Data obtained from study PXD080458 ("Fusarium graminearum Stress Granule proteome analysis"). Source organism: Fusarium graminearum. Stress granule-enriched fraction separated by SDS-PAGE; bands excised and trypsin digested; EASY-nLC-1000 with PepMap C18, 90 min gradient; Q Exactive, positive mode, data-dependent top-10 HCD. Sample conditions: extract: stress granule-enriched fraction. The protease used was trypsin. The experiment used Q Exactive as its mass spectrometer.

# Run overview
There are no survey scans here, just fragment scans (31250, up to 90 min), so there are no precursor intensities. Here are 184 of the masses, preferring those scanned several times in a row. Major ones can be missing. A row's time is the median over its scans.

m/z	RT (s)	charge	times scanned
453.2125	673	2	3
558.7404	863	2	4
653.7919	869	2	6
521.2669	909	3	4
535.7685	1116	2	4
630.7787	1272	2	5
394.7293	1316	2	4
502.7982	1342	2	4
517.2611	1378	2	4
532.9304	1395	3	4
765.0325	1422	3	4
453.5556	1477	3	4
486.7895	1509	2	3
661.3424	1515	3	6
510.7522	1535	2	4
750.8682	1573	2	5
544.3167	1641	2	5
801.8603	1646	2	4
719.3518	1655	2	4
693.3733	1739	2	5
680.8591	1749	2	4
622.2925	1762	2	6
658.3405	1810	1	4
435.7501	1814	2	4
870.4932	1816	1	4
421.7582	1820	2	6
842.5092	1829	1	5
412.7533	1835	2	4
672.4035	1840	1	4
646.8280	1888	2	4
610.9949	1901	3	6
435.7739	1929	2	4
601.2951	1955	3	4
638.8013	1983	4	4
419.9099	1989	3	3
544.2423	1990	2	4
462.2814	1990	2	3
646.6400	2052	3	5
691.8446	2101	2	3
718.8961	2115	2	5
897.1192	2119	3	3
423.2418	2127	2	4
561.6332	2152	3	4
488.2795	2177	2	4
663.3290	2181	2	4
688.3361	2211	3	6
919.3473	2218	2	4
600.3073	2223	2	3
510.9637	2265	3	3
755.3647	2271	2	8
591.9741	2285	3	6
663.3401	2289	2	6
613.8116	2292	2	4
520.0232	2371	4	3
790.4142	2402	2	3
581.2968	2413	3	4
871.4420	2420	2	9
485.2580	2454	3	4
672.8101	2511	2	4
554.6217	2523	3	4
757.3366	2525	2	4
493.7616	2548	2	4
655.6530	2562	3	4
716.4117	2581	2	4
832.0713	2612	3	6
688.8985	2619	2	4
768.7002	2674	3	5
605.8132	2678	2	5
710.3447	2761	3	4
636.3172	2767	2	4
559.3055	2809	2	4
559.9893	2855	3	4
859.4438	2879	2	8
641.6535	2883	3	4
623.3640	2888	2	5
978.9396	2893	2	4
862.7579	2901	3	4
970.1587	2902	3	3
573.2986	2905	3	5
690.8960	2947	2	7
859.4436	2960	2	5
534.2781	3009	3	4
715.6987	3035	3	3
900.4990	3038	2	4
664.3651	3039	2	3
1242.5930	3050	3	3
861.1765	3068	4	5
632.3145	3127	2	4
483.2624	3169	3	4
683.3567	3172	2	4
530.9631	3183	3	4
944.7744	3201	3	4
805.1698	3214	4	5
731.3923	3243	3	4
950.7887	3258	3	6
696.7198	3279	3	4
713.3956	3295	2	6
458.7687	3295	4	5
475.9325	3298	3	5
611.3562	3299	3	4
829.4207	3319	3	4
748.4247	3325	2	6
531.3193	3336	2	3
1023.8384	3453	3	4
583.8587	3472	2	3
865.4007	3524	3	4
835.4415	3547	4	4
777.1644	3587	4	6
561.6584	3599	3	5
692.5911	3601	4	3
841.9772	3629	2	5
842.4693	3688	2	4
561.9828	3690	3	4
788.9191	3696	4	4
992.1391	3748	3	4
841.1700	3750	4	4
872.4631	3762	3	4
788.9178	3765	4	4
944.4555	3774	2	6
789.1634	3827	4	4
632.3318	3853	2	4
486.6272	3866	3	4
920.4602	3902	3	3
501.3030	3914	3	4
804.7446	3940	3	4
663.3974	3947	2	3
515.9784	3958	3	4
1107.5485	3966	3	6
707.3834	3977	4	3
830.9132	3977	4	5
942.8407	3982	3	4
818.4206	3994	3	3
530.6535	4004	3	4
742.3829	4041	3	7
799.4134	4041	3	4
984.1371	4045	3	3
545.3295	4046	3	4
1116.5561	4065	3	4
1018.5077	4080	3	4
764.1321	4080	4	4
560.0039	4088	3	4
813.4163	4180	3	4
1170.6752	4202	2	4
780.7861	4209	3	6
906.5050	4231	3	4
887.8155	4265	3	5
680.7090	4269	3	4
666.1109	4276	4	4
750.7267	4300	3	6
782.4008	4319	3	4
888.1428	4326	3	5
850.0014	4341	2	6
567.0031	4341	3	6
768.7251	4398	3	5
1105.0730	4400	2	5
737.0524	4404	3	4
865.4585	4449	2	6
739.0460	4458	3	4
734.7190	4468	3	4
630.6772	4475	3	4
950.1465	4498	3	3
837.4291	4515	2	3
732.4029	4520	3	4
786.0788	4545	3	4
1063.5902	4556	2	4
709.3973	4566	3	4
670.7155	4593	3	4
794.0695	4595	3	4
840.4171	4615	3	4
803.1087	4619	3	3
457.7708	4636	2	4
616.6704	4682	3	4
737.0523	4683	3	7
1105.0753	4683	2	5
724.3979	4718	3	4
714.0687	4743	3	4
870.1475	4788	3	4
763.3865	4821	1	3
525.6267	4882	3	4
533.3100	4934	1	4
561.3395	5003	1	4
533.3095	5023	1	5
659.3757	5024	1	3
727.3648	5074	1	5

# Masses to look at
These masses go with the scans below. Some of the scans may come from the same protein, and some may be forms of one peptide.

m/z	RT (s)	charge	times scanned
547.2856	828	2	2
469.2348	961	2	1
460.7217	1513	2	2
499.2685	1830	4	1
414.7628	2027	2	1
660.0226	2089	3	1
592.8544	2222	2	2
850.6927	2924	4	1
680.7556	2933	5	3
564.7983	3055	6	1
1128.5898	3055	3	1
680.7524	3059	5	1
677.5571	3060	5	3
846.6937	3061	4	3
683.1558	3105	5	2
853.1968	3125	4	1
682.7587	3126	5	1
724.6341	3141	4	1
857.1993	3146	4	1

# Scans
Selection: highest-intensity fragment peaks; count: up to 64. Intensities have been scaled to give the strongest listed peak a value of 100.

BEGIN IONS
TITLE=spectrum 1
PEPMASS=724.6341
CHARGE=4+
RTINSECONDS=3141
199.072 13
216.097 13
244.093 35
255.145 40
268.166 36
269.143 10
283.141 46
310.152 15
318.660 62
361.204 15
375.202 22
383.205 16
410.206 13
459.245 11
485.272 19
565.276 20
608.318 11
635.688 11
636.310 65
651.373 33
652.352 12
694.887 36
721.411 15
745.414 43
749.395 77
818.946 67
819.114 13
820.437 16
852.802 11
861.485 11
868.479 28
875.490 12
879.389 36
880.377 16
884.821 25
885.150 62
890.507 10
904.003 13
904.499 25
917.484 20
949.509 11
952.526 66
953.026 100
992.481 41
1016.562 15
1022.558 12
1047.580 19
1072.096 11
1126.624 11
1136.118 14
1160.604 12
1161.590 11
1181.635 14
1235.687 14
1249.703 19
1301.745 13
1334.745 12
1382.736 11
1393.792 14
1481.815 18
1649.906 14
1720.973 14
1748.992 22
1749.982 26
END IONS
Labelled peaks: y17^2 isotope (953.03), y14^2 (818.95), y17^2 (952.53), y25^3 isotope (885.15), y13^2 (745.41), b11 (992.48), y2 (255.15), internal-PAV (268.17), y12^2 (694.89), b10 (879.39), b3 (244.09), y11^2 (651.37), y15^2 (868.48), y16^2 isotope (904.50), y25^3 (884.82), internal-PTGATH (565.28), y8-H2O (917.48), y7-H2O (820.44), y3 (383.21), internal-ATH (310.15), a3 (216.10), y11 (1301.75), y16^2 (904.00), y8-H2O^2 (459.25)
Peptide: DGAPTGATHAIPAVFTSPIRPDIVQQVH
Confidence in the match: high, 90%
Source protein: Large ribosomal subunit protein uL4 C-terminal domain-containing protein (MDCFG202_LOCUS206396, A0A9N8NJJ1, Gibberella zeae)

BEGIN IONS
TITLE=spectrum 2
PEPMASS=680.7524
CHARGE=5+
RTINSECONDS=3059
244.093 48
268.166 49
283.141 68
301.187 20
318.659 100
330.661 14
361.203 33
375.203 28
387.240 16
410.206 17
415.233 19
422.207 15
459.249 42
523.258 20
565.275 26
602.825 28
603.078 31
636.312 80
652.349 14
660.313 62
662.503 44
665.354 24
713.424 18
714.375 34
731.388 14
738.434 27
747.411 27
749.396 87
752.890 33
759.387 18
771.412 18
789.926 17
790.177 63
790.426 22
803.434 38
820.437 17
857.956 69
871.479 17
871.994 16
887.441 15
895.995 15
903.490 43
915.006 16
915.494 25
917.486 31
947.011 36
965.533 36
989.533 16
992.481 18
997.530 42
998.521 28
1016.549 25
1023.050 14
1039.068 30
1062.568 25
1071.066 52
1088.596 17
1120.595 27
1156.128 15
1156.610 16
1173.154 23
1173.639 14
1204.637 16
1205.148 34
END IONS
Compared with scan 1, the neutral mass is about 504.22 Da heavier. The peaks in common include scan 1's b3 and b11. Shifted by that mass, divided by the ion's charge: scan 1's y3 to 887.44 (y8 here), y11^2 to 903.49 (y16^2 here), y12^2 to 947.01 (y17^2 here), y13^2 to 997.53 (y18^2 here), y14^2 to 1071.07 (y19^2 here).
Labelled peaks: y6 (660.31), y19^2 (1071.07), internal-PAV (268.17), b3 (244.09), y16^2 (903.49), y18^2 (997.53), y22^3 (803.43), y18-CH4SO^2 (965.53), y17^2 (947.01), y19^3 (714.38), y22^2 isotope (1205.15), y19-CH4SO^2 (1039.07), y20^2 (1120.60), y20^3 (747.41), internal-PTGATH (565.28), y19-NH3^2 (1062.57), y18^3 (665.35), y3-CH4SO (301.19), y5 (523.26), internal-PAVF (415.23), y7 (759.39), b11 (992.48), y20-CH4SO^2 (1088.60), y22^2 (1204.64), y17-CH4SO^2 (915.01), y8 (887.44), y4 (422.21), y21^2 (1156.13), y6^2 (330.66)
Peptide: DGAPTGATHAIPAVFTSPIRPDIVQQVHTGM[+15.9949]AK
Confidence in the match: high, 90%
Source protein: Large ribosomal subunit protein uL4 C-terminal domain-containing protein (MDCFG202_LOCUS206396, A0A9N8NJJ1, Gibberella zeae)

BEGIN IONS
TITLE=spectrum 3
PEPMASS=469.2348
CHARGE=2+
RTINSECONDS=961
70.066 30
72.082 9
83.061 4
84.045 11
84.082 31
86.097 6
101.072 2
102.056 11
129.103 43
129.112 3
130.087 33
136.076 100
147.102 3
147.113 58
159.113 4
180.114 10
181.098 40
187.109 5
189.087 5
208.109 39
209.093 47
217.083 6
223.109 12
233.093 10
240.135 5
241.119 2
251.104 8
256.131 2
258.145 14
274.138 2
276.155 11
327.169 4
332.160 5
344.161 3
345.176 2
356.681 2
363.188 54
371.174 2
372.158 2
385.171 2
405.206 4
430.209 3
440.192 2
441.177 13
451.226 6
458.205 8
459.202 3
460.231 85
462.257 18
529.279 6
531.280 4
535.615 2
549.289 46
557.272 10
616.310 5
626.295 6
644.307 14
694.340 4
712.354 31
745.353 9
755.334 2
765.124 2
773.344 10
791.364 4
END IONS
Labelled peaks: imm(Y) (136.08), precursor-H2O^2 (460.23), y1 (147.11), y3 (363.19), b2-NH3 (209.09), y5 (549.29), y1-H2O (129.10), b2-H2O (208.11), y1-NH3 (130.09), imm(K-NH3) (84.08), y6 (712.35), imm(P) (70.07), y4 (462.26), y2-H2O (258.15), b6-H2O (644.31), internal-YS-CO (223.11), imm(E) (102.06), y2 (276.16), imm(E-H2O) (84.05), b7-H2O (773.34), internal-YS-H2O (233.09), b5-H2O (557.27), imm(V) (72.08), b4-H2O (458.21), internal-YS (251.10), internal-SE (217.08), internal-SE-CO (189.09), internal-SV (187.11), y6-H2O (694.34), y7^2 (405.21), internal-SV-CO (159.11), y5-H2O (531.28), b7 (791.36), b3-NH3 (372.16), b3-H2O (371.17), internal-SVS-H2O (256.13), y6^2 (356.68), internal-SVS (274.14), y3-H2O (345.18), a1 (101.07)
Peptide: QPYSVSEK
Confidence in the match: very high, 99%
Source protein: Large ribosomal subunit protein uL4 C-terminal domain-containing protein (MDCFG202_LOCUS206396, A0A9N8NJJ1, Gibberella zeae)

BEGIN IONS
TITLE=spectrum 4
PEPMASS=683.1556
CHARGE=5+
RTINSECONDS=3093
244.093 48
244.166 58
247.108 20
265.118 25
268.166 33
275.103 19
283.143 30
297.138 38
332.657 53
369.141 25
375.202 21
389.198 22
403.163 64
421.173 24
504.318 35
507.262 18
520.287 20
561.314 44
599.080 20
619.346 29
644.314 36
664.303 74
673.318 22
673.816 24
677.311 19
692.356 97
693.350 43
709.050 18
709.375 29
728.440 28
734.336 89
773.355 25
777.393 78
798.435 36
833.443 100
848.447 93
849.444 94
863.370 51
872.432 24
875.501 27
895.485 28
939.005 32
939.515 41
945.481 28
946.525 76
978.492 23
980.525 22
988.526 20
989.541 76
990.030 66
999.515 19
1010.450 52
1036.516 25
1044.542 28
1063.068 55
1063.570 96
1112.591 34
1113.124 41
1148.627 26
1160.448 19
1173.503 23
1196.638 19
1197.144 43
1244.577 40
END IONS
Labelled peaks: y19^2 isotope (1063.57), y18^2 (989.54), y19^2 (1063.07), b3 (244.09), y22^2 isotope (1197.14), y17^2 isotope (939.52), y6 (644.31), y20^2 (1112.59), y17^2 (939.01), y16^2 (895.49), y18-H2O^2 (980.53), y9 (999.52), y22^2 (1196.64), y19^3 (709.05), y5 (507.26)
Peptide: DGAPTGAT[+27.9949]HAIPAVFTSPIRPDIVQQVHTGMAK
Confidence in the match: very low, 20%
Alternative assignments: DGAPT[+27.9949]GATHAIPAVFTSPIRPDIVQQVHTGMAK [very low, 20%]
Source protein: Large ribosomal subunit protein uL4 C-terminal domain-containing protein (MDCFG202_LOCUS206396, A0A9N8NJJ1, Gibberella zeae), if the peptide is right

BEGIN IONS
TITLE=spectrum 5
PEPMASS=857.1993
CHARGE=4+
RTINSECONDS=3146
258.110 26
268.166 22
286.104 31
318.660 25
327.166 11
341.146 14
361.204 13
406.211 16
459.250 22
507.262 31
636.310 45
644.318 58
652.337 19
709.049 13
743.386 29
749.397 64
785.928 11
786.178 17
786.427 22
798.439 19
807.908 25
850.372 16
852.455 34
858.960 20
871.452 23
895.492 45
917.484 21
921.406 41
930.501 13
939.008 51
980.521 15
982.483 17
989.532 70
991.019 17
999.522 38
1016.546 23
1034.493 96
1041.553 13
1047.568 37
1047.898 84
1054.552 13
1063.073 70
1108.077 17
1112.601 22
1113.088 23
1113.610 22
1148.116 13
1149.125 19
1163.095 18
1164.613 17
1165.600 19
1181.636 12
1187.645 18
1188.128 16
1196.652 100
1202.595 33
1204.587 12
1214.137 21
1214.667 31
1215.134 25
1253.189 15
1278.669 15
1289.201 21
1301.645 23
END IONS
Labelled peaks: y22^2 (1196.65), b11 (1034.49), y30^3 isotope (1047.90), y19^2 (1063.07), y18^2 (989.53), y6 (644.32), y17^2 (939.01), y16^2 (895.49), b10 (921.41), y9 (999.52), y30^3 (1047.57), b25^3 (852.46), b13 (1202.60), y5 (507.26), b3 (286.10), y7 (743.39), a3 (258.11), b14 (1301.65), y8 (871.45), internal-PAV (268.17), y20^2 (1112.60), y30^4 2nd isotope (786.43), b24^2 (1214.14), y22-H2O^2 (1187.65), b22^2 (1108.08), b23^2 (1164.61), y30^4 isotope (786.18), y9-NH3 (982.48), y4 (406.21), y22-NH3^2 (1188.13), b9 (850.37), y23^2 (1253.19), y18-H2O^2 (980.52), y19-NH3^2 (1054.55), y17-NH3^2 (930.50), y19^3 (709.05), y21^2 (1148.12), b21-H2O^2 (1041.55), internal-GAPT (327.17), y30^4 (785.93)
Peptide: [+42.0106]-DGAPTGATHAIPAVFTSPIRPDIVQQVHTGMAK
Confidence in the match: very low, 30%
Source protein: Large ribosomal subunit protein uL4 C-terminal domain-containing protein (MDCFG202_LOCUS206396, A0A9N8NJJ1, Gibberella zeae), if the peptide is right

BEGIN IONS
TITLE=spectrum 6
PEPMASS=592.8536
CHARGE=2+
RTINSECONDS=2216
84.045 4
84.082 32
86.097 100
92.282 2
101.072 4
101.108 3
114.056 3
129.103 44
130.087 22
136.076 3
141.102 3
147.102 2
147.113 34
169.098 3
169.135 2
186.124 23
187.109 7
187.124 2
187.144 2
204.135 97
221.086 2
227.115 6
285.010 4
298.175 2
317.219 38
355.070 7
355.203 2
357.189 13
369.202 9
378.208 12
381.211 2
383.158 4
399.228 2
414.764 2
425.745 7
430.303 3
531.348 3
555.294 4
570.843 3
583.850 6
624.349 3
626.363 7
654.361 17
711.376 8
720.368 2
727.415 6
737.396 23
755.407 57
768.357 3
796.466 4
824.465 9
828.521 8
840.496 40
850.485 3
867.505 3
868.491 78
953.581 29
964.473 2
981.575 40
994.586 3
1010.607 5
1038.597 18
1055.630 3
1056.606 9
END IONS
Labelled peaks: imm(L/I) (86.10), y2 (204.14), b8 (868.49), b7 (755.41), y1-H2O (129.10), a8 (840.50), b9 (981.58), y3 (317.22), y1 (147.11), imm(K-NH3) (84.08), a9 (953.58), b7-H2O (737.40), y2-H2O (186.12), y1-NH3 (130.09), b10 (1038.60), b6 (654.36), b3 (357.19), b7^2 (378.21), b7-H2O^2 (369.20), y8 (828.52), b8-H2O^2 (425.75), y2-NH3 (187.11), a6 (626.36), precursor-H2O^2 (583.85), a7 (727.42), a10 (1010.61), b5 (555.29), y4 (430.30), imm(K) (101.11), b1 (114.06), b8-H2O (850.49), y5 (531.35), internal-PTVT (399.23), internal-PTV (298.18), y8^2 (414.76)
Peptide: [+42.0106]-ASRPTVTILGK
Confidence in the match: very high, 99%
Source protein: Large ribosomal subunit protein uL4 C-terminal domain-containing protein (MDCFG202_LOCUS206396, A0A9N8NJJ1, Gibberella zeae)

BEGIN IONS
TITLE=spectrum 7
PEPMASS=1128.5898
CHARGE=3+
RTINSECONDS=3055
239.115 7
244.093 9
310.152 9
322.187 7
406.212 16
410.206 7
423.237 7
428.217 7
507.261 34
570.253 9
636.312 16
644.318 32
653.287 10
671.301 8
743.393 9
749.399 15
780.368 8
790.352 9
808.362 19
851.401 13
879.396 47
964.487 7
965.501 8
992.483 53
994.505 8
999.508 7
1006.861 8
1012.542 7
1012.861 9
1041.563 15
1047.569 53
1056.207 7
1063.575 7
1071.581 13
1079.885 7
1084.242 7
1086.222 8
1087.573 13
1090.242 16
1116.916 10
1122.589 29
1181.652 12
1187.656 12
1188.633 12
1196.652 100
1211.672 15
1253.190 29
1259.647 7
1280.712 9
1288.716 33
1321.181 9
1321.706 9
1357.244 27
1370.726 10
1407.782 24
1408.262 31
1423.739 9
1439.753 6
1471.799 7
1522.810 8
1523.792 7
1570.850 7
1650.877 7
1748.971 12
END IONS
Relative to scan 2, the neutral mass is about 15.98 Da lighter. Recurring here: scan 2's b3 and b11. Shifted by that mass, divided by the ion's charge: that scan's y7 to 743.39, y22^2 to 1196.65.
Labelled peaks: y22^2 (1196.65), y30^3 (1047.57), b11 (992.48), b10 (879.40), y5 (507.26), y24^2 (1288.72), y6 (644.32), precursor-H2O^3 (1122.59), y23^2 (1253.19), y25^2 (1357.24), y26^2 (1407.78), b9 (808.36), y4 (406.21), y11 (1211.67), a10 (851.40), y22-H2O^2 (1187.66), b27^2 (1370.73), b8-H2O (653.29), y13 (1423.74), b3 (244.09), b26^2 (1321.18), b9-H2O (790.35), b7 (570.25), internal-ATH (310.15), y7 (743.39), b8 (671.30), a9 (780.37), internal-HAI (322.19), y28^2 (1471.80), internal-THAI (423.24), internal-PTGAT (428.22), y9 (999.51), a11 (964.49), b14 (1259.65), y30^2 (1570.85), internal-TH (239.12)
Peptide: DGAPTGATHAIPAVFTSPIRPDIVQQVHTGMAK
Confidence in the match: high, 90%
Source protein: Large ribosomal subunit protein uL4 C-terminal domain-containing protein (MDCFG202_LOCUS206396, A0A9N8NJJ1, Gibberella zeae)

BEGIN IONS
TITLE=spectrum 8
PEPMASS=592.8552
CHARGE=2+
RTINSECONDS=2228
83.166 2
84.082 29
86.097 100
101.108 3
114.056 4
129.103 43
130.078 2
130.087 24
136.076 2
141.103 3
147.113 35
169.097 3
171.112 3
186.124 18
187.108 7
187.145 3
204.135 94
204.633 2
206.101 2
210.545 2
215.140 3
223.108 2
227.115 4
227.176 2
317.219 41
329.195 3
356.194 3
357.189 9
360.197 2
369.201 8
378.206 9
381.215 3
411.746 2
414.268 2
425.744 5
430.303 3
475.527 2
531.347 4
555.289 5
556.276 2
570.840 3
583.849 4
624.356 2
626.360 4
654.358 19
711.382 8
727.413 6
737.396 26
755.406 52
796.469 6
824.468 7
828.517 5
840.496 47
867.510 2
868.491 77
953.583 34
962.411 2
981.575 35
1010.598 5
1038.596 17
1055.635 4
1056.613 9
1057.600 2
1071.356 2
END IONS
The same precursor as scan 6 and at about the same time. The peaks in common include scan 6's b9, b10, y1, y2, y3, y4, y5 and y8.
Labelled peaks: imm(L/I) (86.10), y2 (204.14), b8 (868.49), b7 (755.41), a8 (840.50), y1-H2O (129.10), y3 (317.22), b9 (981.58), y1 (147.11), a9 (953.58), imm(K-NH3) (84.08), b7-H2O (737.40), y1-NH3 (130.09), b6 (654.36), y2-H2O (186.12), b10 (1038.60), b7^2 (378.21), b3 (357.19), b7-H2O^2 (369.20), y2-NH3 (187.11), a7 (727.41), y8 (828.52), a10 (1010.60), b8-H2O^2 (425.74), b5 (555.29), a6 (626.36), precursor-H2O^2 (583.85), b1 (114.06), y5 (531.35), internal-LG (171.11), internal-TI (215.14), imm(K) (101.11), a3 (329.20), y4 (430.30), internal-TI-CO (187.15), internal-IL (227.18)
Peptide: [+42.0106]-ASRPTVTILGK
Confidence in the match: very high, 99%
Source protein: Large ribosomal subunit protein uL4 C-terminal domain-containing protein (MDCFG202_LOCUS206396, A0A9N8NJJ1, Gibberella zeae)

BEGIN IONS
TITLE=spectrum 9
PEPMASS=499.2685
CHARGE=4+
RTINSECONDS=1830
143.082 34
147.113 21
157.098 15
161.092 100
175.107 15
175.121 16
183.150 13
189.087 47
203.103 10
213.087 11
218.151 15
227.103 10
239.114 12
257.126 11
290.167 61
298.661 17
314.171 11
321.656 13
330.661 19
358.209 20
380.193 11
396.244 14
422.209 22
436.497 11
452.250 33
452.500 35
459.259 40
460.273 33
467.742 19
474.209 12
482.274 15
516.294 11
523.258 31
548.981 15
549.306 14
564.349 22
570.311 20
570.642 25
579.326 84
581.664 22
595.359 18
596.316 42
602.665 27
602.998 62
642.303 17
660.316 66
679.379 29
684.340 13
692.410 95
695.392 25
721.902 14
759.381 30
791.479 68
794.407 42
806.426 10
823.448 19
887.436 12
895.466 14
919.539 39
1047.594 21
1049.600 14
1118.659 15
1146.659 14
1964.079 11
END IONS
Relative to scan 2, the neutral mass is about 1405.68 Da lighter. Shared peaks include scan 2's y4, y5, y6, y6^2, y7 and y8.
Labelled peaks: a2 (161.09), internal-PIRPDI (692.41), internal-PIRPD (579.33), y6 (660.32), b2 (189.09), y6-CH4SO (596.32), y5-CH4SO (459.26), y16^4 isotope (452.50), y16^4 (452.25), y5 (523.26), y7 (759.38), y16^3 (602.67), y15^3 isotope (570.64), y4 (422.21), y1 (147.11), y4-CH4SO (358.21), y15^3 (570.31), y8-CH4SO (823.45), y6^2 (330.66), y6-CH4SO^2 (298.66), y6-H2O (642.30), internal-IRPD (482.27), y2 (218.15), y6-H2O^2 (321.66), y8 (887.44), y7^2 (380.19)
Peptide: TSPIRPDIVQQVHTGM[+15.9949]AK
Confidence in the match: very high, 99%
Source protein: Large ribosomal subunit protein uL4 C-terminal domain-containing protein (MDCFG202_LOCUS206396, A0A9N8NJJ1, Gibberella zeae)

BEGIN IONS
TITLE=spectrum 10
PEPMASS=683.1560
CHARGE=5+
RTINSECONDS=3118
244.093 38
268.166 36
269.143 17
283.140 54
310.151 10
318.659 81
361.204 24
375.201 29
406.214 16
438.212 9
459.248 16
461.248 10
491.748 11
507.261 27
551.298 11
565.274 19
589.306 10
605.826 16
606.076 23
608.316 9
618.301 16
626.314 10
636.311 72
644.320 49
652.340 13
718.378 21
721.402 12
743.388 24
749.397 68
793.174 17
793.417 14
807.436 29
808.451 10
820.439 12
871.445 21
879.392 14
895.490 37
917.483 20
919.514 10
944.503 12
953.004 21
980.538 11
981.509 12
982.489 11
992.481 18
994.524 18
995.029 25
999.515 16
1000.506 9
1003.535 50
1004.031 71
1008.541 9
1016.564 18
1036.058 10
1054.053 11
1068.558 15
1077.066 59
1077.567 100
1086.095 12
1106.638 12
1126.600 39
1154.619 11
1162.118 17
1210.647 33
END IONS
Relative to scan 7, this peptide measures about 28.00 Da heavier. Shared peaks include that scan's b3, b10, b11, y4, y5, y6, y7 and y9. Moved by the same mass, divided by the ion's charge: that scan's y22^2 to 1210.65.
Labelled peaks: y19^2 isotope (1077.57), y18^2 isotope (1004.03), y19^2 (1077.07), y18^2 (1003.54), y6 (644.32), y20^2 (1126.60), b3 (244.09), y16^2 (895.49), internal-PAV (268.17), y22^2 (1210.65), y22^3 (807.44), y5 (507.26), b20^2 (995.03), y7 (743.39), y8 (871.45), y19^3 (718.38), y17^2 (953.00), internal-PTGATH (565.27), b11 (992.48), y18-H2O^2 (994.52), y21^2 (1162.12), y9 (999.52), y4 (406.21), y19-NH3^2 (1068.56), b10 (879.39), y17-NH3^2 (944.50), y9-H2O (981.51), y9-NH3^2 (491.75), y9-NH3 (982.49), internal-ATH (310.15), y6-H2O (626.31)
Peptide: DGAPTGATHAIPAVFTS[+27.9949]PIRPDIVQQVHTGMAK
Confidence in the match: high, 85%
Source protein: Large ribosomal subunit protein uL4 C-terminal domain-containing protein (MDCFG202_LOCUS206396, A0A9N8NJJ1, Gibberella zeae)

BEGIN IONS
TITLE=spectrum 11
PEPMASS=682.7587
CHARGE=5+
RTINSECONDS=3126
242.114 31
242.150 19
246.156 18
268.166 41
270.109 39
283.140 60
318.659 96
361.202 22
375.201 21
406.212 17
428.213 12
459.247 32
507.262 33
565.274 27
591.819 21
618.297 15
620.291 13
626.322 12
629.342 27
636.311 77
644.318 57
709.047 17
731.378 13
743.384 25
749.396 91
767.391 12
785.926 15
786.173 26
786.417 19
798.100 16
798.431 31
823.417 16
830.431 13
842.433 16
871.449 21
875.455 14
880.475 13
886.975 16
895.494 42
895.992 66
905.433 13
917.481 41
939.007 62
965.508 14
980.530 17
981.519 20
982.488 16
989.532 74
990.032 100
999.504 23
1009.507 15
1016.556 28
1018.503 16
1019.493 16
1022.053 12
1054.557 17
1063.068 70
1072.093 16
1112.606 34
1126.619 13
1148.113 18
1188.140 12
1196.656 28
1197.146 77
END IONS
Labelled peaks: y18^2 isotope (990.03), b24-H2O^2 (1197.15), y18^2 (989.53), y19^2 (1063.07), y16^2 isotope (895.99), y17^2 (939.01), y6 (644.32), y16^2 (895.49), internal-PAV (268.17), b3 (270.11), y20^2 (1112.61), y5 (507.26), a3 (242.11), y22^3 isotope (798.43), y22^2 (1196.66), internal-PTGATH (565.27), y7 (743.38), y9 (999.50), y8 (871.45), y28^3 (981.52), y21^2 (1148.11), y19-NH3^2 (1054.56), y18-H2O^2 (980.53), y19^3 (709.05), y4 (406.21), b11 (1018.50), y22^3 (798.10), y16-NH3^2 (886.98), y9-NH3 (982.49), b16^2 (767.39), y22-NH3^2 (1188.14), internal-PTGAT (428.21)
Peptide: [+26.0157]-DGAPTGATHAIPAVFTSPIRPDIVQQVHTGMAK
Confidence in the match: very low, 35%
Source protein: Large ribosomal subunit protein uL4 C-terminal domain-containing protein (MDCFG202_LOCUS206396, A0A9N8NJJ1, Gibberella zeae), if the peptide is right

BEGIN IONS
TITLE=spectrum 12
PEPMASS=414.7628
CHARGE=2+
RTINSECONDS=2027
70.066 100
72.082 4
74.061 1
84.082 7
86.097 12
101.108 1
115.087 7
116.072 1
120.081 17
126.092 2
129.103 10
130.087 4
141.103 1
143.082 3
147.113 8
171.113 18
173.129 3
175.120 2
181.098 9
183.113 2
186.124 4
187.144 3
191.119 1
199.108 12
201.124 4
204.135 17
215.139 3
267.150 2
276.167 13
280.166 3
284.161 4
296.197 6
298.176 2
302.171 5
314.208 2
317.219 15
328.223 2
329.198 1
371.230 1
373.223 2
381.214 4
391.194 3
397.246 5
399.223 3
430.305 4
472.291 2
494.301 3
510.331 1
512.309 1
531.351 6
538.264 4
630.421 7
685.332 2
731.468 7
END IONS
Relative to scan 6, this peptide measures about 356.18 Da lighter. Recurring here: scan 6's y1, y2, y3, y4 and y5. Shifted by that mass: scan 6's b5 to 199.11 (b2 here), b6 to 298.18 (b3 here), b7 to 399.22 (b4 here), b8 to 512.31 (b5 here).
Labelled peaks: imm(P) (70.07), a2 (171.11), y2 (204.14), y3 (317.22), imm(L/I) (86.10), b2 (199.11), y1-H2O (129.10), b2-H2O (181.10), y1 (147.11), imm(K-NH3) (84.08), y7 (731.47), y6 (630.42), y5 (531.35), internal-VTI-H2O (296.20), internal-TVT (302.17), y1-NH3 (130.09), b4-H2O (381.21), imm(V) (72.08), internal-TV (201.12), y2-H2O (186.12), y4 (430.31), internal-TVT-H2O (284.16), internal-TI (215.14), b3-H2O (280.17), b4 (399.22), b5-H2O (494.30), internal-TI-CO (187.14), internal-TV-CO (173.13), b3 (298.18), internal-VTI (314.21), internal-TIL (328.22), internal-TV-H2O (183.11), a4 (371.23), imm(T) (74.06), imm(K) (101.11), b5 (512.31)
Peptide: PTVTILGK
Confidence in the match: very high, 99%
Source protein: Large ribosomal subunit protein uL4 C-terminal domain-containing protein (MDCFG202_LOCUS206396, A0A9N8NJJ1, Gibberella zeae)

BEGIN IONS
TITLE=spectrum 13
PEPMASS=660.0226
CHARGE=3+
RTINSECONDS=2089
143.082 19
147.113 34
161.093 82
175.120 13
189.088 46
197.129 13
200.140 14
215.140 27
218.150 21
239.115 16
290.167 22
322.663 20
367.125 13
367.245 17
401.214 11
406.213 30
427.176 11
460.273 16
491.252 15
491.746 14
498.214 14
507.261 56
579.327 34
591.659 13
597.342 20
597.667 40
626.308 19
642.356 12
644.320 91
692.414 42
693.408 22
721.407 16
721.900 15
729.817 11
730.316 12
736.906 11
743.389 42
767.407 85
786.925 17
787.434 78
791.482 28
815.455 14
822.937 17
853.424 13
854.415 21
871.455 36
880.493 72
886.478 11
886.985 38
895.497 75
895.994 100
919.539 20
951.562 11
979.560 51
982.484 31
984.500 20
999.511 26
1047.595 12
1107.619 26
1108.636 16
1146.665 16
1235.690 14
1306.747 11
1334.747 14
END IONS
Relative to scan 9, this peptide measures about 16.00 Da lighter. Recurring here: scan 9's b2, y1 and y2. Shifted by that mass, divided by the ion's charge: scan 9's y4 to 406.21, y5 to 507.26, y6 to 644.32, y6^2 to 322.66, y7 to 743.39.
Labelled peaks: y16^2 isotope (895.99), y6 (644.32), b7 (767.41), a2 (161.09), y16^2 (895.50), b8 (880.49), y5 (507.26), b9 (979.56), b2 (189.09), internal-PIRPDI (692.41), y7 (743.39), y16-NH3^2 (886.99), y8 (871.46), y1 (147.11), internal-PIRPD (579.33), y9-NH3 (982.48), y4 (406.21), y9 (999.51), b10 (1107.62), y8-NH3 (854.42), y2 (218.15), y6^2 (322.66), y6-H2O (626.31), internal-PIR (367.25), b14^2 (786.93), internal-HT (239.12), y9-H2O^2 (491.25), y9-NH3^2 (491.75), b12 (1334.75), y2-H2O (200.14), a9 (951.56), internal-HTGM (427.18), a12 (1306.75)
Peptide: TSPIRPDIVQQVHTGMAK
Confidence in the match: very high, 99%
Source protein: Large ribosomal subunit protein uL4 C-terminal domain-containing protein (MDCFG202_LOCUS206396, A0A9N8NJJ1, Gibberella zeae)

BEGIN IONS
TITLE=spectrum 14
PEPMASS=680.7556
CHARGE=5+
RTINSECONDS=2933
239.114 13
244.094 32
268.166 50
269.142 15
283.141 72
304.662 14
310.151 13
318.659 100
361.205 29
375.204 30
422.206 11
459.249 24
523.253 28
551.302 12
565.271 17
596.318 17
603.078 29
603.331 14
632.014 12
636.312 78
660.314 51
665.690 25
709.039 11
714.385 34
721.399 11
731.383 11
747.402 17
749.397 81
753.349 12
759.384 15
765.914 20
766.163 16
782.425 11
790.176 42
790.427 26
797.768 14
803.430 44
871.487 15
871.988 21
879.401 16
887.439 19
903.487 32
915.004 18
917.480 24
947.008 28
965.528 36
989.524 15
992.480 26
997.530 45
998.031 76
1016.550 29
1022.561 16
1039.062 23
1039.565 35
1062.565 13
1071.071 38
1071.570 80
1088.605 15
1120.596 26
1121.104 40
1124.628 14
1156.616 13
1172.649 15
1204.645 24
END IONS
The same precursor as scan 2, but 2 min earlier. Shared peaks include scan 2's y17^2, y18^2, y19^2, y19^3, y20^2, y20^3, y22^2 and y22^3.
Labelled peaks: y19^2 isotope (1071.57), y18^2 isotope (998.03), y6 (660.31), internal-PAV (268.17), y18^2 (997.53), y22^3 (803.43), y20^2 isotope (1121.10), y19^2 (1071.07), y18-CH4SO^2 (965.53), y19-CH4SO^2 isotope (1039.57), y19^3 (714.39), y16^2 (903.49), b3 (244.09), y17^2 (947.01), y5 (523.25), b11 (992.48), y20^2 (1120.60), y22^2 (1204.65), y19-CH4SO^2 (1039.06), y16-CH4SO^2 isotope (871.99), y8 (887.44), y17-CH4SO^2 (915.00), y20^3 (747.40), internal-PTGATH (565.27), y6-CH4SO (596.32), b10 (879.40), y16-CH4SO^2 (871.49), y7 (759.38), y20-CH4SO^2 (1088.61), y22-CH4SO^2 (1172.65), internal-ATH (310.15), y4 (422.21)
Peptide: DGAPTGATHAIPAVFTSPIRPDIVQQVHTGM[+15.9949]AK
Confidence in the match: high, 90%
Source protein: Large ribosomal subunit protein uL4 C-terminal domain-containing protein (MDCFG202_LOCUS206396, A0A9N8NJJ1, Gibberella zeae)

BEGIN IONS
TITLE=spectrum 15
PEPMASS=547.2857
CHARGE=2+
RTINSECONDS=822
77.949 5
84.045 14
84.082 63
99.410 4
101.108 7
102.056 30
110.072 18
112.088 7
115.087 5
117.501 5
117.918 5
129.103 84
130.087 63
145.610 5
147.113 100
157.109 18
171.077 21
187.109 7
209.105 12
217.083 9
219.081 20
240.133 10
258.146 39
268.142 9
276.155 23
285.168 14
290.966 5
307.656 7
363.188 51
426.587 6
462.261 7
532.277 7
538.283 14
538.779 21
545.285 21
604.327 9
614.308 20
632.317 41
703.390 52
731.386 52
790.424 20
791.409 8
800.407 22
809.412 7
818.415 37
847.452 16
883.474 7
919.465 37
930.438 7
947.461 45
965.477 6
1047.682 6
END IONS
Relative to scan 3, the neutral mass is about 156.10 Da heavier. The peaks in common include that scan's y1, y2, y3 and y4. Shifted by that mass: scan 3's b7 to 947.46 (b8 here).
Labelled peaks: y1 (147.11), y1-H2O (129.10), y1-NH3 (130.09), imm(K-NH3) (84.08), b6 (731.39), a6 (703.39), y3 (363.19), b8 (947.46), b5 (632.32), y2-H2O (258.15), a8 (919.47), b7 (818.42), imm(E) (102.06), y2 (276.16), b7-H2O (800.41), b4 (545.29), precursor-NH3^2 (538.78), b5-H2O (614.31), a7 (790.42), precursor-H2O^2 (538.28), imm(E-H2O) (84.05), b2 (285.17), internal-SE (217.08), b2-NH3 (268.14), y7 (809.41), imm(R-NH3) (112.09), b5-H2O^2 (307.66), y4 (462.26), internal-SV (187.11), b8-NH3 (930.44), imm(K) (101.11)
Peptide: RQPYSVSEK
Confidence in the match: very high, 99%
Source protein: Large ribosomal subunit protein uL4 C-terminal domain-containing protein (MDCFG202_LOCUS206396, A0A9N8NJJ1, Gibberella zeae)

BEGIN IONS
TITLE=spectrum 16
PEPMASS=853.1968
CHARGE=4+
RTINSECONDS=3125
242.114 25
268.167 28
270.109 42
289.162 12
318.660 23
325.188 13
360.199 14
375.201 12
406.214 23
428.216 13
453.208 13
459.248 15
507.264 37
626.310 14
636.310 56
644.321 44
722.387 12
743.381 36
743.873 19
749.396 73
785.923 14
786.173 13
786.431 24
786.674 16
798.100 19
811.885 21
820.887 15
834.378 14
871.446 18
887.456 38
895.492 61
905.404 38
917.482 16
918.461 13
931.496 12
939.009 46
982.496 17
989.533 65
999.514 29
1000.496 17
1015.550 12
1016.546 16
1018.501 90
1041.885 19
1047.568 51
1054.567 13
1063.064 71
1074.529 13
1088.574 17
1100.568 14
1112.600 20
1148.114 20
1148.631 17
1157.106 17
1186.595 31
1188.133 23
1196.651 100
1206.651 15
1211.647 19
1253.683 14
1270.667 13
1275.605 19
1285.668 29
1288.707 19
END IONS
Relative to scan 7, the neutral mass is about 26.01 Da heavier. The peaks in common include scan 7's y5, y6, y7, y9, y11, y22^2, y24^2 and y30^3. Moved by the same mass: scan 7's b3 to 270.11, b9 to 834.38, b10 to 905.40, b11 to 1018.50, b14 to 1285.67.
Labelled peaks: y22^2 (1196.65), b11 (1018.50), y19^2 (1063.06), y18^2 (989.53), y16^2 (895.49), y30^3 (1047.57), y17^2 (939.01), y6 (644.32), b3 (270.11), b10 (905.40), y5 (507.26), y7 (743.38), b13 (1186.60), y9 (999.51), b14 (1285.67), internal-PAV (268.17), a3 (242.11), y4 (406.21), y22-NH3^2 (1188.13), y20^2 (1112.60), y21^2 (1148.11), y11 (1211.65), y22^3 (798.10), y24^2 (1288.71), y8 (871.45), b32^3 (1088.57), y9-NH3 (982.50), b11-H2O (1000.50), b9 (834.38), y6-H2O (626.31), y30^4 (785.92), y19-NH3^2 (1054.57), b10^2 (453.21), y30^4 isotope (786.17), internal-PTGAT (428.22)
Peptide: [+26.0157]-DGAPTGATHAIPAVFTSPIRPDIVQQVHTGMAK
Confidence in the match: moderate, 65%
Source protein: Large ribosomal subunit protein uL4 C-terminal domain-containing protein (MDCFG202_LOCUS206396, A0A9N8NJJ1, Gibberella zeae), if the peptide is right

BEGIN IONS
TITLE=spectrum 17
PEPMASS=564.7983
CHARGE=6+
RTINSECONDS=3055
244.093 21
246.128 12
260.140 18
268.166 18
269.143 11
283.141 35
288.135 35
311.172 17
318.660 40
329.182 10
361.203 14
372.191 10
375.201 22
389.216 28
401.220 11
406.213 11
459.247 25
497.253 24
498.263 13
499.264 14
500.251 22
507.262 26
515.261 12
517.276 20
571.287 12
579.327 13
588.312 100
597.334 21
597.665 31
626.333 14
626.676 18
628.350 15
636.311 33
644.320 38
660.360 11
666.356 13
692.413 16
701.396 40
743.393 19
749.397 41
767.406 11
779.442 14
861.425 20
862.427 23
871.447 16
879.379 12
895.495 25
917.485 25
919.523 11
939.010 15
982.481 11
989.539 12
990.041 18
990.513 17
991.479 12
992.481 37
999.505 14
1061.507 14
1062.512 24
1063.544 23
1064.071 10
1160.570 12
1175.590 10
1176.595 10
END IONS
The same neutral mass as scan 7, at another charge and at about the same time. Shared peaks include scan 7's b3, b11, y4, y5, y6, y7 and y9.
Labelled peaks: y6 (644.32), b11 (992.48), y16^3 isotope (597.67), y5 (507.26), y16^2 (895.50), y9^2 (500.25), y16^3 (597.33), b3 (244.09), y7 (743.39), internal-PAV (268.17), y18^2 isotope (990.04), y8 (871.45), internal-PIRPDI (692.41), y17^2 (939.01), y9 (999.51), y17^3 (626.33), internal-PIRPD (579.33), b13 (1160.57), y18^2 (989.54), y4 (406.21), y9-NH3 (982.48), y7^2 (372.19)
Peptide: DGAPTGATHAIPAVFTSPIRPDIVQQVHTGMAK
Confidence in the match: high, 90%
Source protein: Large ribosomal subunit protein uL4 C-terminal domain-containing protein (MDCFG202_LOCUS206396, A0A9N8NJJ1, Gibberella zeae)
Looks chimeric with: NITWIAEC[+57.0215]IAQNQK, charge 3, m/z 563.62; its peaks: b3 (329.18), y3 (389.22), b4 (515.26), y4 (517.28), y5 (588.31), b5 (628.35), y6 (701.40), y7 (861.43), y9 (1061.51)

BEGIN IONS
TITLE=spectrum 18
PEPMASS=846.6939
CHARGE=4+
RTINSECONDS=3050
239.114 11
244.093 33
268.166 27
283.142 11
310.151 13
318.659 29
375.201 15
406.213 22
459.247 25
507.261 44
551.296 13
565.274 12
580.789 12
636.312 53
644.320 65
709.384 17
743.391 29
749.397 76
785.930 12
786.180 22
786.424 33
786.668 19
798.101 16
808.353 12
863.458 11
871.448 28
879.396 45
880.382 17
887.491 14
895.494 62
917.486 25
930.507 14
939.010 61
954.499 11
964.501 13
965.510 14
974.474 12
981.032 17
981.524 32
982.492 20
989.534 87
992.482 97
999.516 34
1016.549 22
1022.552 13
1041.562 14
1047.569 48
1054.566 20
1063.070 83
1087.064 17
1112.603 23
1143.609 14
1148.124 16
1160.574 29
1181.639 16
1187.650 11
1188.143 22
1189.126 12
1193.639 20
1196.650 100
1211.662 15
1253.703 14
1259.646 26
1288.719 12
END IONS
The same neutral mass as scan 17, at another charge and at about the same time. Recurring here: scan 17's y5, y6, y7, y8, y9, y16^2, y17^2 and y18^2.
Labelled peaks: y22^2 (1196.65), b11 (992.48), y18^2 (989.53), y19^2 (1063.07), y6 (644.32), y16^2 (895.49), y17^2 (939.01), y30^3 (1047.57), b10 (879.40), y5 (507.26), y9 (999.52), y30^4 2nd isotope (786.42), b3 (244.09), y28^3 (981.52), y7 (743.39), b13 (1160.57), y8 (871.45), internal-PAV (268.17), b14 (1259.65), y20^2 (1112.60), y30^4 isotope (786.18), y4 (406.21), y22-NH3^2 (1188.14), y19-NH3^2 (1054.57), y11-H2O (1193.64), y30^4 3rd isotope (786.67), b22^2 (1087.06), y22^3 (798.10), y21^2 (1148.12), y11 (1211.66), b23^2 (1143.61), internal-ATH (310.15), y30^4 (785.93), b9 (808.35), b13^2 (580.79), y24^2 (1288.72), b11-H2O (974.47), internal-PTGATH (565.27), y22-H2O^2 (1187.65), internal-TH (239.11)
Peptide: DGAPTGATHAIPAVFTSPIRPDIVQQVHTGMAK
Confidence in the match: very high, 99%
Source protein: Large ribosomal subunit protein uL4 C-terminal domain-containing protein (MDCFG202_LOCUS206396, A0A9N8NJJ1, Gibberella zeae)

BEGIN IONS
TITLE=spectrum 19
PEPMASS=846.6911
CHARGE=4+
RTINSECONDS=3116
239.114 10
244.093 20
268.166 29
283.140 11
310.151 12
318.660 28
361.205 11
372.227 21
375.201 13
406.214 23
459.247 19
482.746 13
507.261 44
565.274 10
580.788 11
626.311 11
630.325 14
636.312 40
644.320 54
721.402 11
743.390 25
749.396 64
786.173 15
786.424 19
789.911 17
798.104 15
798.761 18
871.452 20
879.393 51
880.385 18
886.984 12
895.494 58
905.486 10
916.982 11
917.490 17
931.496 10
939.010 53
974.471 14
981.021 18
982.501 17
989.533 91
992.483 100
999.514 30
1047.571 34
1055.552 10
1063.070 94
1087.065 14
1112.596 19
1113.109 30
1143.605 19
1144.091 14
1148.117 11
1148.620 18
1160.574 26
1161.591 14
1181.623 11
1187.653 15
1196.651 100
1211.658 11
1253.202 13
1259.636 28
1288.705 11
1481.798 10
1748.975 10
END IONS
Same neutral mass as scan 17, at another charge. Recurring here: scan 17's y5, y6, y7, y8, y9, y16^2, y17^2 and y18^2.
Labelled peaks: y22^2 (1196.65), b11 (992.48), y19^2 (1063.07), y18^2 (989.53), y16^2 (895.49), y6 (644.32), y17^2 (939.01), b10 (879.39), y5 (507.26), y30^3 (1047.57), y9 (999.51), internal-PAV (268.17), b14 (1259.64), b13 (1160.57), y7 (743.39), y4 (406.21), y8 (871.45), b3 (244.09), y20^2 (1112.60), b23^2 (1143.61), y21^2 isotope (1148.62), b20^2 (981.02), y22-H2O^2 (1187.65), y22^3 (798.10), b14^2 (630.33), b11-H2O (974.47), b22^2 (1087.07), y23^2 (1253.20), y16-NH3^2 (886.98), internal-ATH (310.15), y21^2 (1148.12), y11 (1211.66), y24^2 (1288.71), b13^2 (580.79), y6-H2O (626.31), internal-PTGATH (565.27), internal-TH (239.11)
Peptide: DGAPTGATHAIPAVFTSPIRPDIVQQVHTGMAK
Confidence in the match: very high, 99%
Source protein: Large ribosomal subunit protein uL4 C-terminal domain-containing protein (MDCFG202_LOCUS206396, A0A9N8NJJ1, Gibberella zeae)

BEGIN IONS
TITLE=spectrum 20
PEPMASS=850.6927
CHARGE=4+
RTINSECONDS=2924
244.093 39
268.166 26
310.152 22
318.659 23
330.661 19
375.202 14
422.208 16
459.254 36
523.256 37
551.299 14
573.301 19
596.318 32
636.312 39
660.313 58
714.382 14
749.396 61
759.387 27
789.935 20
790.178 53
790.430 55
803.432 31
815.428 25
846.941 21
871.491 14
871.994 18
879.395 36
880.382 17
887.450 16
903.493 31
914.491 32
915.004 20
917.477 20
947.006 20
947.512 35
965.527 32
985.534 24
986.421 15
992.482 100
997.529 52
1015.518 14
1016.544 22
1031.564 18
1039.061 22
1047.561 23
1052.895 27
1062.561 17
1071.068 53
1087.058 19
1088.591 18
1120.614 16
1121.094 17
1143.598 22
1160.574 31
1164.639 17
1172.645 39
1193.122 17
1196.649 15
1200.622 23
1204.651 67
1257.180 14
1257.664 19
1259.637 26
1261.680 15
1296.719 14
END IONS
Same neutral mass as scan 14, in a different charge state and at about the same time. Recurring here: scan 14's y16^2, y17^2, y18^2, y19^2, y19^3, y20^2, y22^2 and y22^3.
Labelled peaks: b11 (992.48), y22^2 (1204.65), y6 (660.31), y19^2 (1071.07), y18^2 (997.53), y22-CH4SO^2 (1172.65), b3 (244.09), y5 (523.26), b10 (879.40), y17^2 isotope (947.51), y18-CH4SO^2 (965.53), y6-CH4SO (596.32), b13 (1160.57), y22^3 (803.43), y16^2 (903.49), y7 (759.39), y30^3 (1052.90), b14 (1259.64), internal-PAV (268.17), y19-CH4SO^2 (1039.06), b23^2 (1143.60), internal-ATH (310.15), y17^2 (947.01), y17-CH4SO^2 (915.00), b22^2 (1087.06), y6^2 (330.66), y16-CH4SO^2 isotope (871.99), y19-NH3^2 (1062.56), b24^2 (1193.12), y20^2 (1120.61), y4 (422.21), y8 (887.45), y9 (1015.52), b25^2 (1257.18), y19^3 (714.38), y16-CH4SO^2 (871.49), y24^2 (1296.72)
Peptide: DGAPTGATHAIPAVFTSPIRPDIVQQVHTGM[+15.9949]AK
Confidence in the match: very high, 99%
Source protein: Large ribosomal subunit protein uL4 C-terminal domain-containing protein (MDCFG202_LOCUS206396, A0A9N8NJJ1, Gibberella zeae)

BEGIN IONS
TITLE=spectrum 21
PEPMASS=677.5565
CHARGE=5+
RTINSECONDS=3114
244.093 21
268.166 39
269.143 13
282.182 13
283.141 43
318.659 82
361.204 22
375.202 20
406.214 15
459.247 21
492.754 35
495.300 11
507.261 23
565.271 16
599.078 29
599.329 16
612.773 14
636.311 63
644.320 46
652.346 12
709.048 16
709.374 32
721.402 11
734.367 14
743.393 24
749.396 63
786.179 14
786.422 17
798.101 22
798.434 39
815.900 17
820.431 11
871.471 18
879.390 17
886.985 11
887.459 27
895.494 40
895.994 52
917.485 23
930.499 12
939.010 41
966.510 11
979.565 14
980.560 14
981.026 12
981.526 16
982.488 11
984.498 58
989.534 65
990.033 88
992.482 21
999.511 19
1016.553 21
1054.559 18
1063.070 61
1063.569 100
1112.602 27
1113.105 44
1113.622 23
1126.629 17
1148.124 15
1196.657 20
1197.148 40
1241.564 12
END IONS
The same neutral mass as scan 17, at another charge. Recurring here: scan 17's y4, y5, y6, y7, y9, y16^2, y17^2 and y18^2.
Labelled peaks: y19^2 isotope (1063.57), y18^2 isotope (990.03), y18^2 (989.53), y19^2 (1063.07), y16^2 isotope (895.99), y6 (644.32), y20^2 isotope (1113.11), y17^2 (939.01), y22^2 isotope (1197.15), y16^2 (895.49), internal-PAV (268.17), y22^3 isotope (798.43), y20^2 (1112.60), y7 (743.39), y5 (507.26), y22^3 (798.10), b11 (992.48), b3 (244.09), y22^2 (1196.66), y9 (999.51), y19-NH3^2 (1054.56), b10 (879.39), internal-PTGATH (565.27), y28^3 (981.53), y19^3 (709.05), y21^2 (1148.12), y4 (406.21), internal-AIP (282.18), y17-NH3^2 (930.50), b20^2 (981.03), y9-NH3 (982.49), y16-NH3^2 (886.99)
Peptide: DGAPTGATHAIPAVFTSPIRPDIVQQVHTGMAK
Confidence in the match: very high, 99%
Source protein: Large ribosomal subunit protein uL4 C-terminal domain-containing protein (MDCFG202_LOCUS206396, A0A9N8NJJ1, Gibberella zeae)

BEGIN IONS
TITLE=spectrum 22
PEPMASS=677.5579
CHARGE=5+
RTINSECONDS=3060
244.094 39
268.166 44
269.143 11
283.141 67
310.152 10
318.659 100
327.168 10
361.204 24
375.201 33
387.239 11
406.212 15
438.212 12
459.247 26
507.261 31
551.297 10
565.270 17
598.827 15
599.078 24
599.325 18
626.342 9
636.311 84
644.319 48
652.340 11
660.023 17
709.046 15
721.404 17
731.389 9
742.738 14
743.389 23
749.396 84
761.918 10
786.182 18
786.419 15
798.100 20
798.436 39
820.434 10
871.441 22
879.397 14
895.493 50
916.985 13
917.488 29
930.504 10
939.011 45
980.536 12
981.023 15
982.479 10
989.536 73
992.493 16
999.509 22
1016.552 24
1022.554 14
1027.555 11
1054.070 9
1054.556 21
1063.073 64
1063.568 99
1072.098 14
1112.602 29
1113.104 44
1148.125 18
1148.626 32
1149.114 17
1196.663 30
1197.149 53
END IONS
The same neutral mass as scan 7, in a different charge state and at about the same time. Recurring here: scan 7's b10, b11, y4, y5, y6, y7, y9 and y22^2.
Labelled peaks: y19^2 isotope (1063.57), y18^2 (989.54), y19^2 (1063.07), y16^2 (895.49), y6 (644.32), y17^2 (939.01), y20^2 isotope (1113.10), internal-PAV (268.17), b3 (244.09), y22^3 isotope (798.44), y21^2 isotope (1148.63), y5 (507.26), y22^2 (1196.66), y20^2 (1112.60), y7 (743.39), y9 (999.51), y8 (871.44), y19-NH3^2 (1054.56), y22^3 (798.10), y21^2 (1148.13), y18^3 (660.02), b11 (992.49), y4 (406.21), b20^2 (981.02), y19^3 (709.05), b10 (879.40), y18-H2O^2 (980.54), y17-NH3^2 (930.50), y9-NH3 (982.48), internal-GAPT (327.17), internal-ATH (310.15), y17^3 (626.34), y19-H2O^2 (1054.07)
Peptide: DGAPTGATHAIPAVFTSPIRPDIVQQVHTGMAK
Confidence in the match: very high, 99%
Source protein: Large ribosomal subunit protein uL4 C-terminal domain-containing protein (MDCFG202_LOCUS206396, A0A9N8NJJ1, Gibberella zeae)

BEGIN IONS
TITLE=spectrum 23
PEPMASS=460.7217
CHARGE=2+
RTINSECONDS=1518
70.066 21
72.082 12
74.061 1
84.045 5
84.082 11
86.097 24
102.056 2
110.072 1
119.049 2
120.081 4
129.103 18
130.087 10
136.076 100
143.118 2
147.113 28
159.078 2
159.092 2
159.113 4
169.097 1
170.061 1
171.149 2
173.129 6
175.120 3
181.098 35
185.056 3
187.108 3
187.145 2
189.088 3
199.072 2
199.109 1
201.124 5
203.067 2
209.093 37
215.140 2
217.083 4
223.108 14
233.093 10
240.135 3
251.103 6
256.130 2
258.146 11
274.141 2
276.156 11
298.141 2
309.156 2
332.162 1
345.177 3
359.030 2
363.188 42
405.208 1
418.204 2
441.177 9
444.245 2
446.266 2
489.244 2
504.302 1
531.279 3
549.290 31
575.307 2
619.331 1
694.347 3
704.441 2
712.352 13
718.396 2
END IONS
Relative to scan 3, the neutral mass is about 17.03 Da lighter. The peaks in common include that scan's y1, y2, y3, y5, y6 and y7^2.
Labelled peaks: imm(Y) (136.08), y3 (363.19), b2 (209.09), a2 (181.10), y5 (549.29), y1 (147.11), imm(P) (70.07), y1-H2O (129.10), internal-YS-CO (223.11), y6 (712.35), imm(V) (72.08), y2 (276.16), y2-H2O (258.15), imm(K-NH3) (84.08), y1-NH3 (130.09), internal-YS-H2O (233.09), b4-H2O (441.18), internal-YS (251.10), a1 (84.05), internal-SV-CO (159.11), internal-SE (217.08), internal-SV (187.11), y3-H2O (345.18), internal-SE-CO (189.09), y5-H2O (531.28), y6-H2O (694.35), internal-SVS (274.14), imm(E) (102.06), internal-SE-H2O (199.07), internal-SVS-H2O (256.13), y4-H2O (444.25), internal-SV-H2O (169.10), y7^2 (405.21)
Peptide: [-17.0265]-QPYSVSEK
Confidence in the match: very high, 99%
Source protein: Large ribosomal subunit protein uL4 C-terminal domain-containing protein (MDCFG202_LOCUS206396, A0A9N8NJJ1, Gibberella zeae)

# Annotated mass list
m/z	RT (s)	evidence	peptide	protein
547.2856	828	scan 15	RQPYSVSEK	Large ribosomal subunit protein uL4 C-terminal domain-containing protein (A0A9N8NJJ1)
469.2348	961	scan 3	QPYSVSEK	Large ribosomal subunit protein uL4 C-terminal domain-containing protein (A0A9N8NJJ1)
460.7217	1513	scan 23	[-17.0265]-QPYSVSEK	Large ribosomal subunit protein uL4 C-terminal domain-containing protein (A0A9N8NJJ1)
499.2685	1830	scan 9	TSPIRPDIVQQVHTGM[+15.9949]AK	Large ribosomal subunit protein uL4 C-terminal domain-containing protein (A0A9N8NJJ1)
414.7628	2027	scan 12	PTVTILGK	Large ribosomal subunit protein uL4 C-terminal domain-containing protein (A0A9N8NJJ1)
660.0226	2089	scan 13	TSPIRPDIVQQVHTGMAK	Large ribosomal subunit protein uL4 C-terminal domain-containing protein (A0A9N8NJJ1)
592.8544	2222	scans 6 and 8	[+42.0106]-ASRPTVTILGK	Large ribosomal subunit protein uL4 C-terminal domain-containing protein (A0A9N8NJJ1)
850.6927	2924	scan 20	DGAPTGATHAIPAVFTSPIRPDIVQQVHTGM[+15.9949]AK	Large ribosomal subunit protein uL4 C-terminal domain-containing protein (A0A9N8NJJ1)
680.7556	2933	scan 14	DGAPTGATHAIPAVFTSPIRPDIVQQVHTGM[+15.9949]AK	Large ribosomal subunit protein uL4 C-terminal domain-containing protein (A0A9N8NJJ1)
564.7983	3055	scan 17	DGAPTGATHAIPAVFTSPIRPDIVQQVHTGMAK	Large ribosomal subunit protein uL4 C-terminal domain-containing protein (A0A9N8NJJ1)
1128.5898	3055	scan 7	DGAPTGATHAIPAVFTSPIRPDIVQQVHTGMAK	Large ribosomal subunit protein uL4 C-terminal domain-containing protein (A0A9N8NJJ1)
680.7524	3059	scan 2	DGAPTGATHAIPAVFTSPIRPDIVQQVHTGM[+15.9949]AK	Large ribosomal subunit protein uL4 C-terminal domain-containing protein (A0A9N8NJJ1)
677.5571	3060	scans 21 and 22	DGAPTGATHAIPAVFTSPIRPDIVQQVHTGMAK	Large ribosomal subunit protein uL4 C-terminal domain-containing protein (A0A9N8NJJ1)
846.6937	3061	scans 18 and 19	DGAPTGATHAIPAVFTSPIRPDIVQQVHTGMAK	Large ribosomal subunit protein uL4 C-terminal domain-containing protein (A0A9N8NJJ1)
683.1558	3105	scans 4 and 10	DGAPTGATHAIPAVFTS[+27.9949]PIRPDIVQQVHTGMAK	Large ribosomal subunit protein uL4 C-terminal domain-containing protein (A0A9N8NJJ1)
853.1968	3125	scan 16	[+26.0157]-DGAPTGATHAIPAVFTSPIRPDIVQQVHTGMAK (uncertain)	Large ribosomal subunit protein uL4 C-terminal domain-containing protein (A0A9N8NJJ1), if the peptide is right
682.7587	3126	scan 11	[+26.0157]-DGAPTGATHAIPAVFTSPIRPDIVQQVHTGMAK (only a guess)	Large ribosomal subunit protein uL4 C-terminal domain-containing protein (A0A9N8NJJ1), if the peptide is right
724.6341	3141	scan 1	DGAPTGATHAIPAVFTSPIRPDIVQQVH	Large ribosomal subunit protein uL4 C-terminal domain-containing protein (A0A9N8NJJ1)
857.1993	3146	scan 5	[+42.0106]-DGAPTGATHAIPAVFTSPIRPDIVQQVHTGMAK (only a guess)	Large ribosomal subunit protein uL4 C-terminal domain-containing protein (A0A9N8NJJ1), if the peptide is right

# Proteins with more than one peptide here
- Scans 1, 2, 3, 6, 7, 8, 9, 10, 12, 13, 14, 15, 17, 18, 19, 20, 21, 22 and 23: 7 peptides of Large ribosomal subunit protein uL4 C-terminal domain-containing protein (MDCFG202_LOCUS206396, A0A9N8NJJ1, Gibberella zeae). These scans cover residues 1084-1127 and 1130-1138 of its 1434 residues. Scans 4, 5, 11 and 16 may belong here too.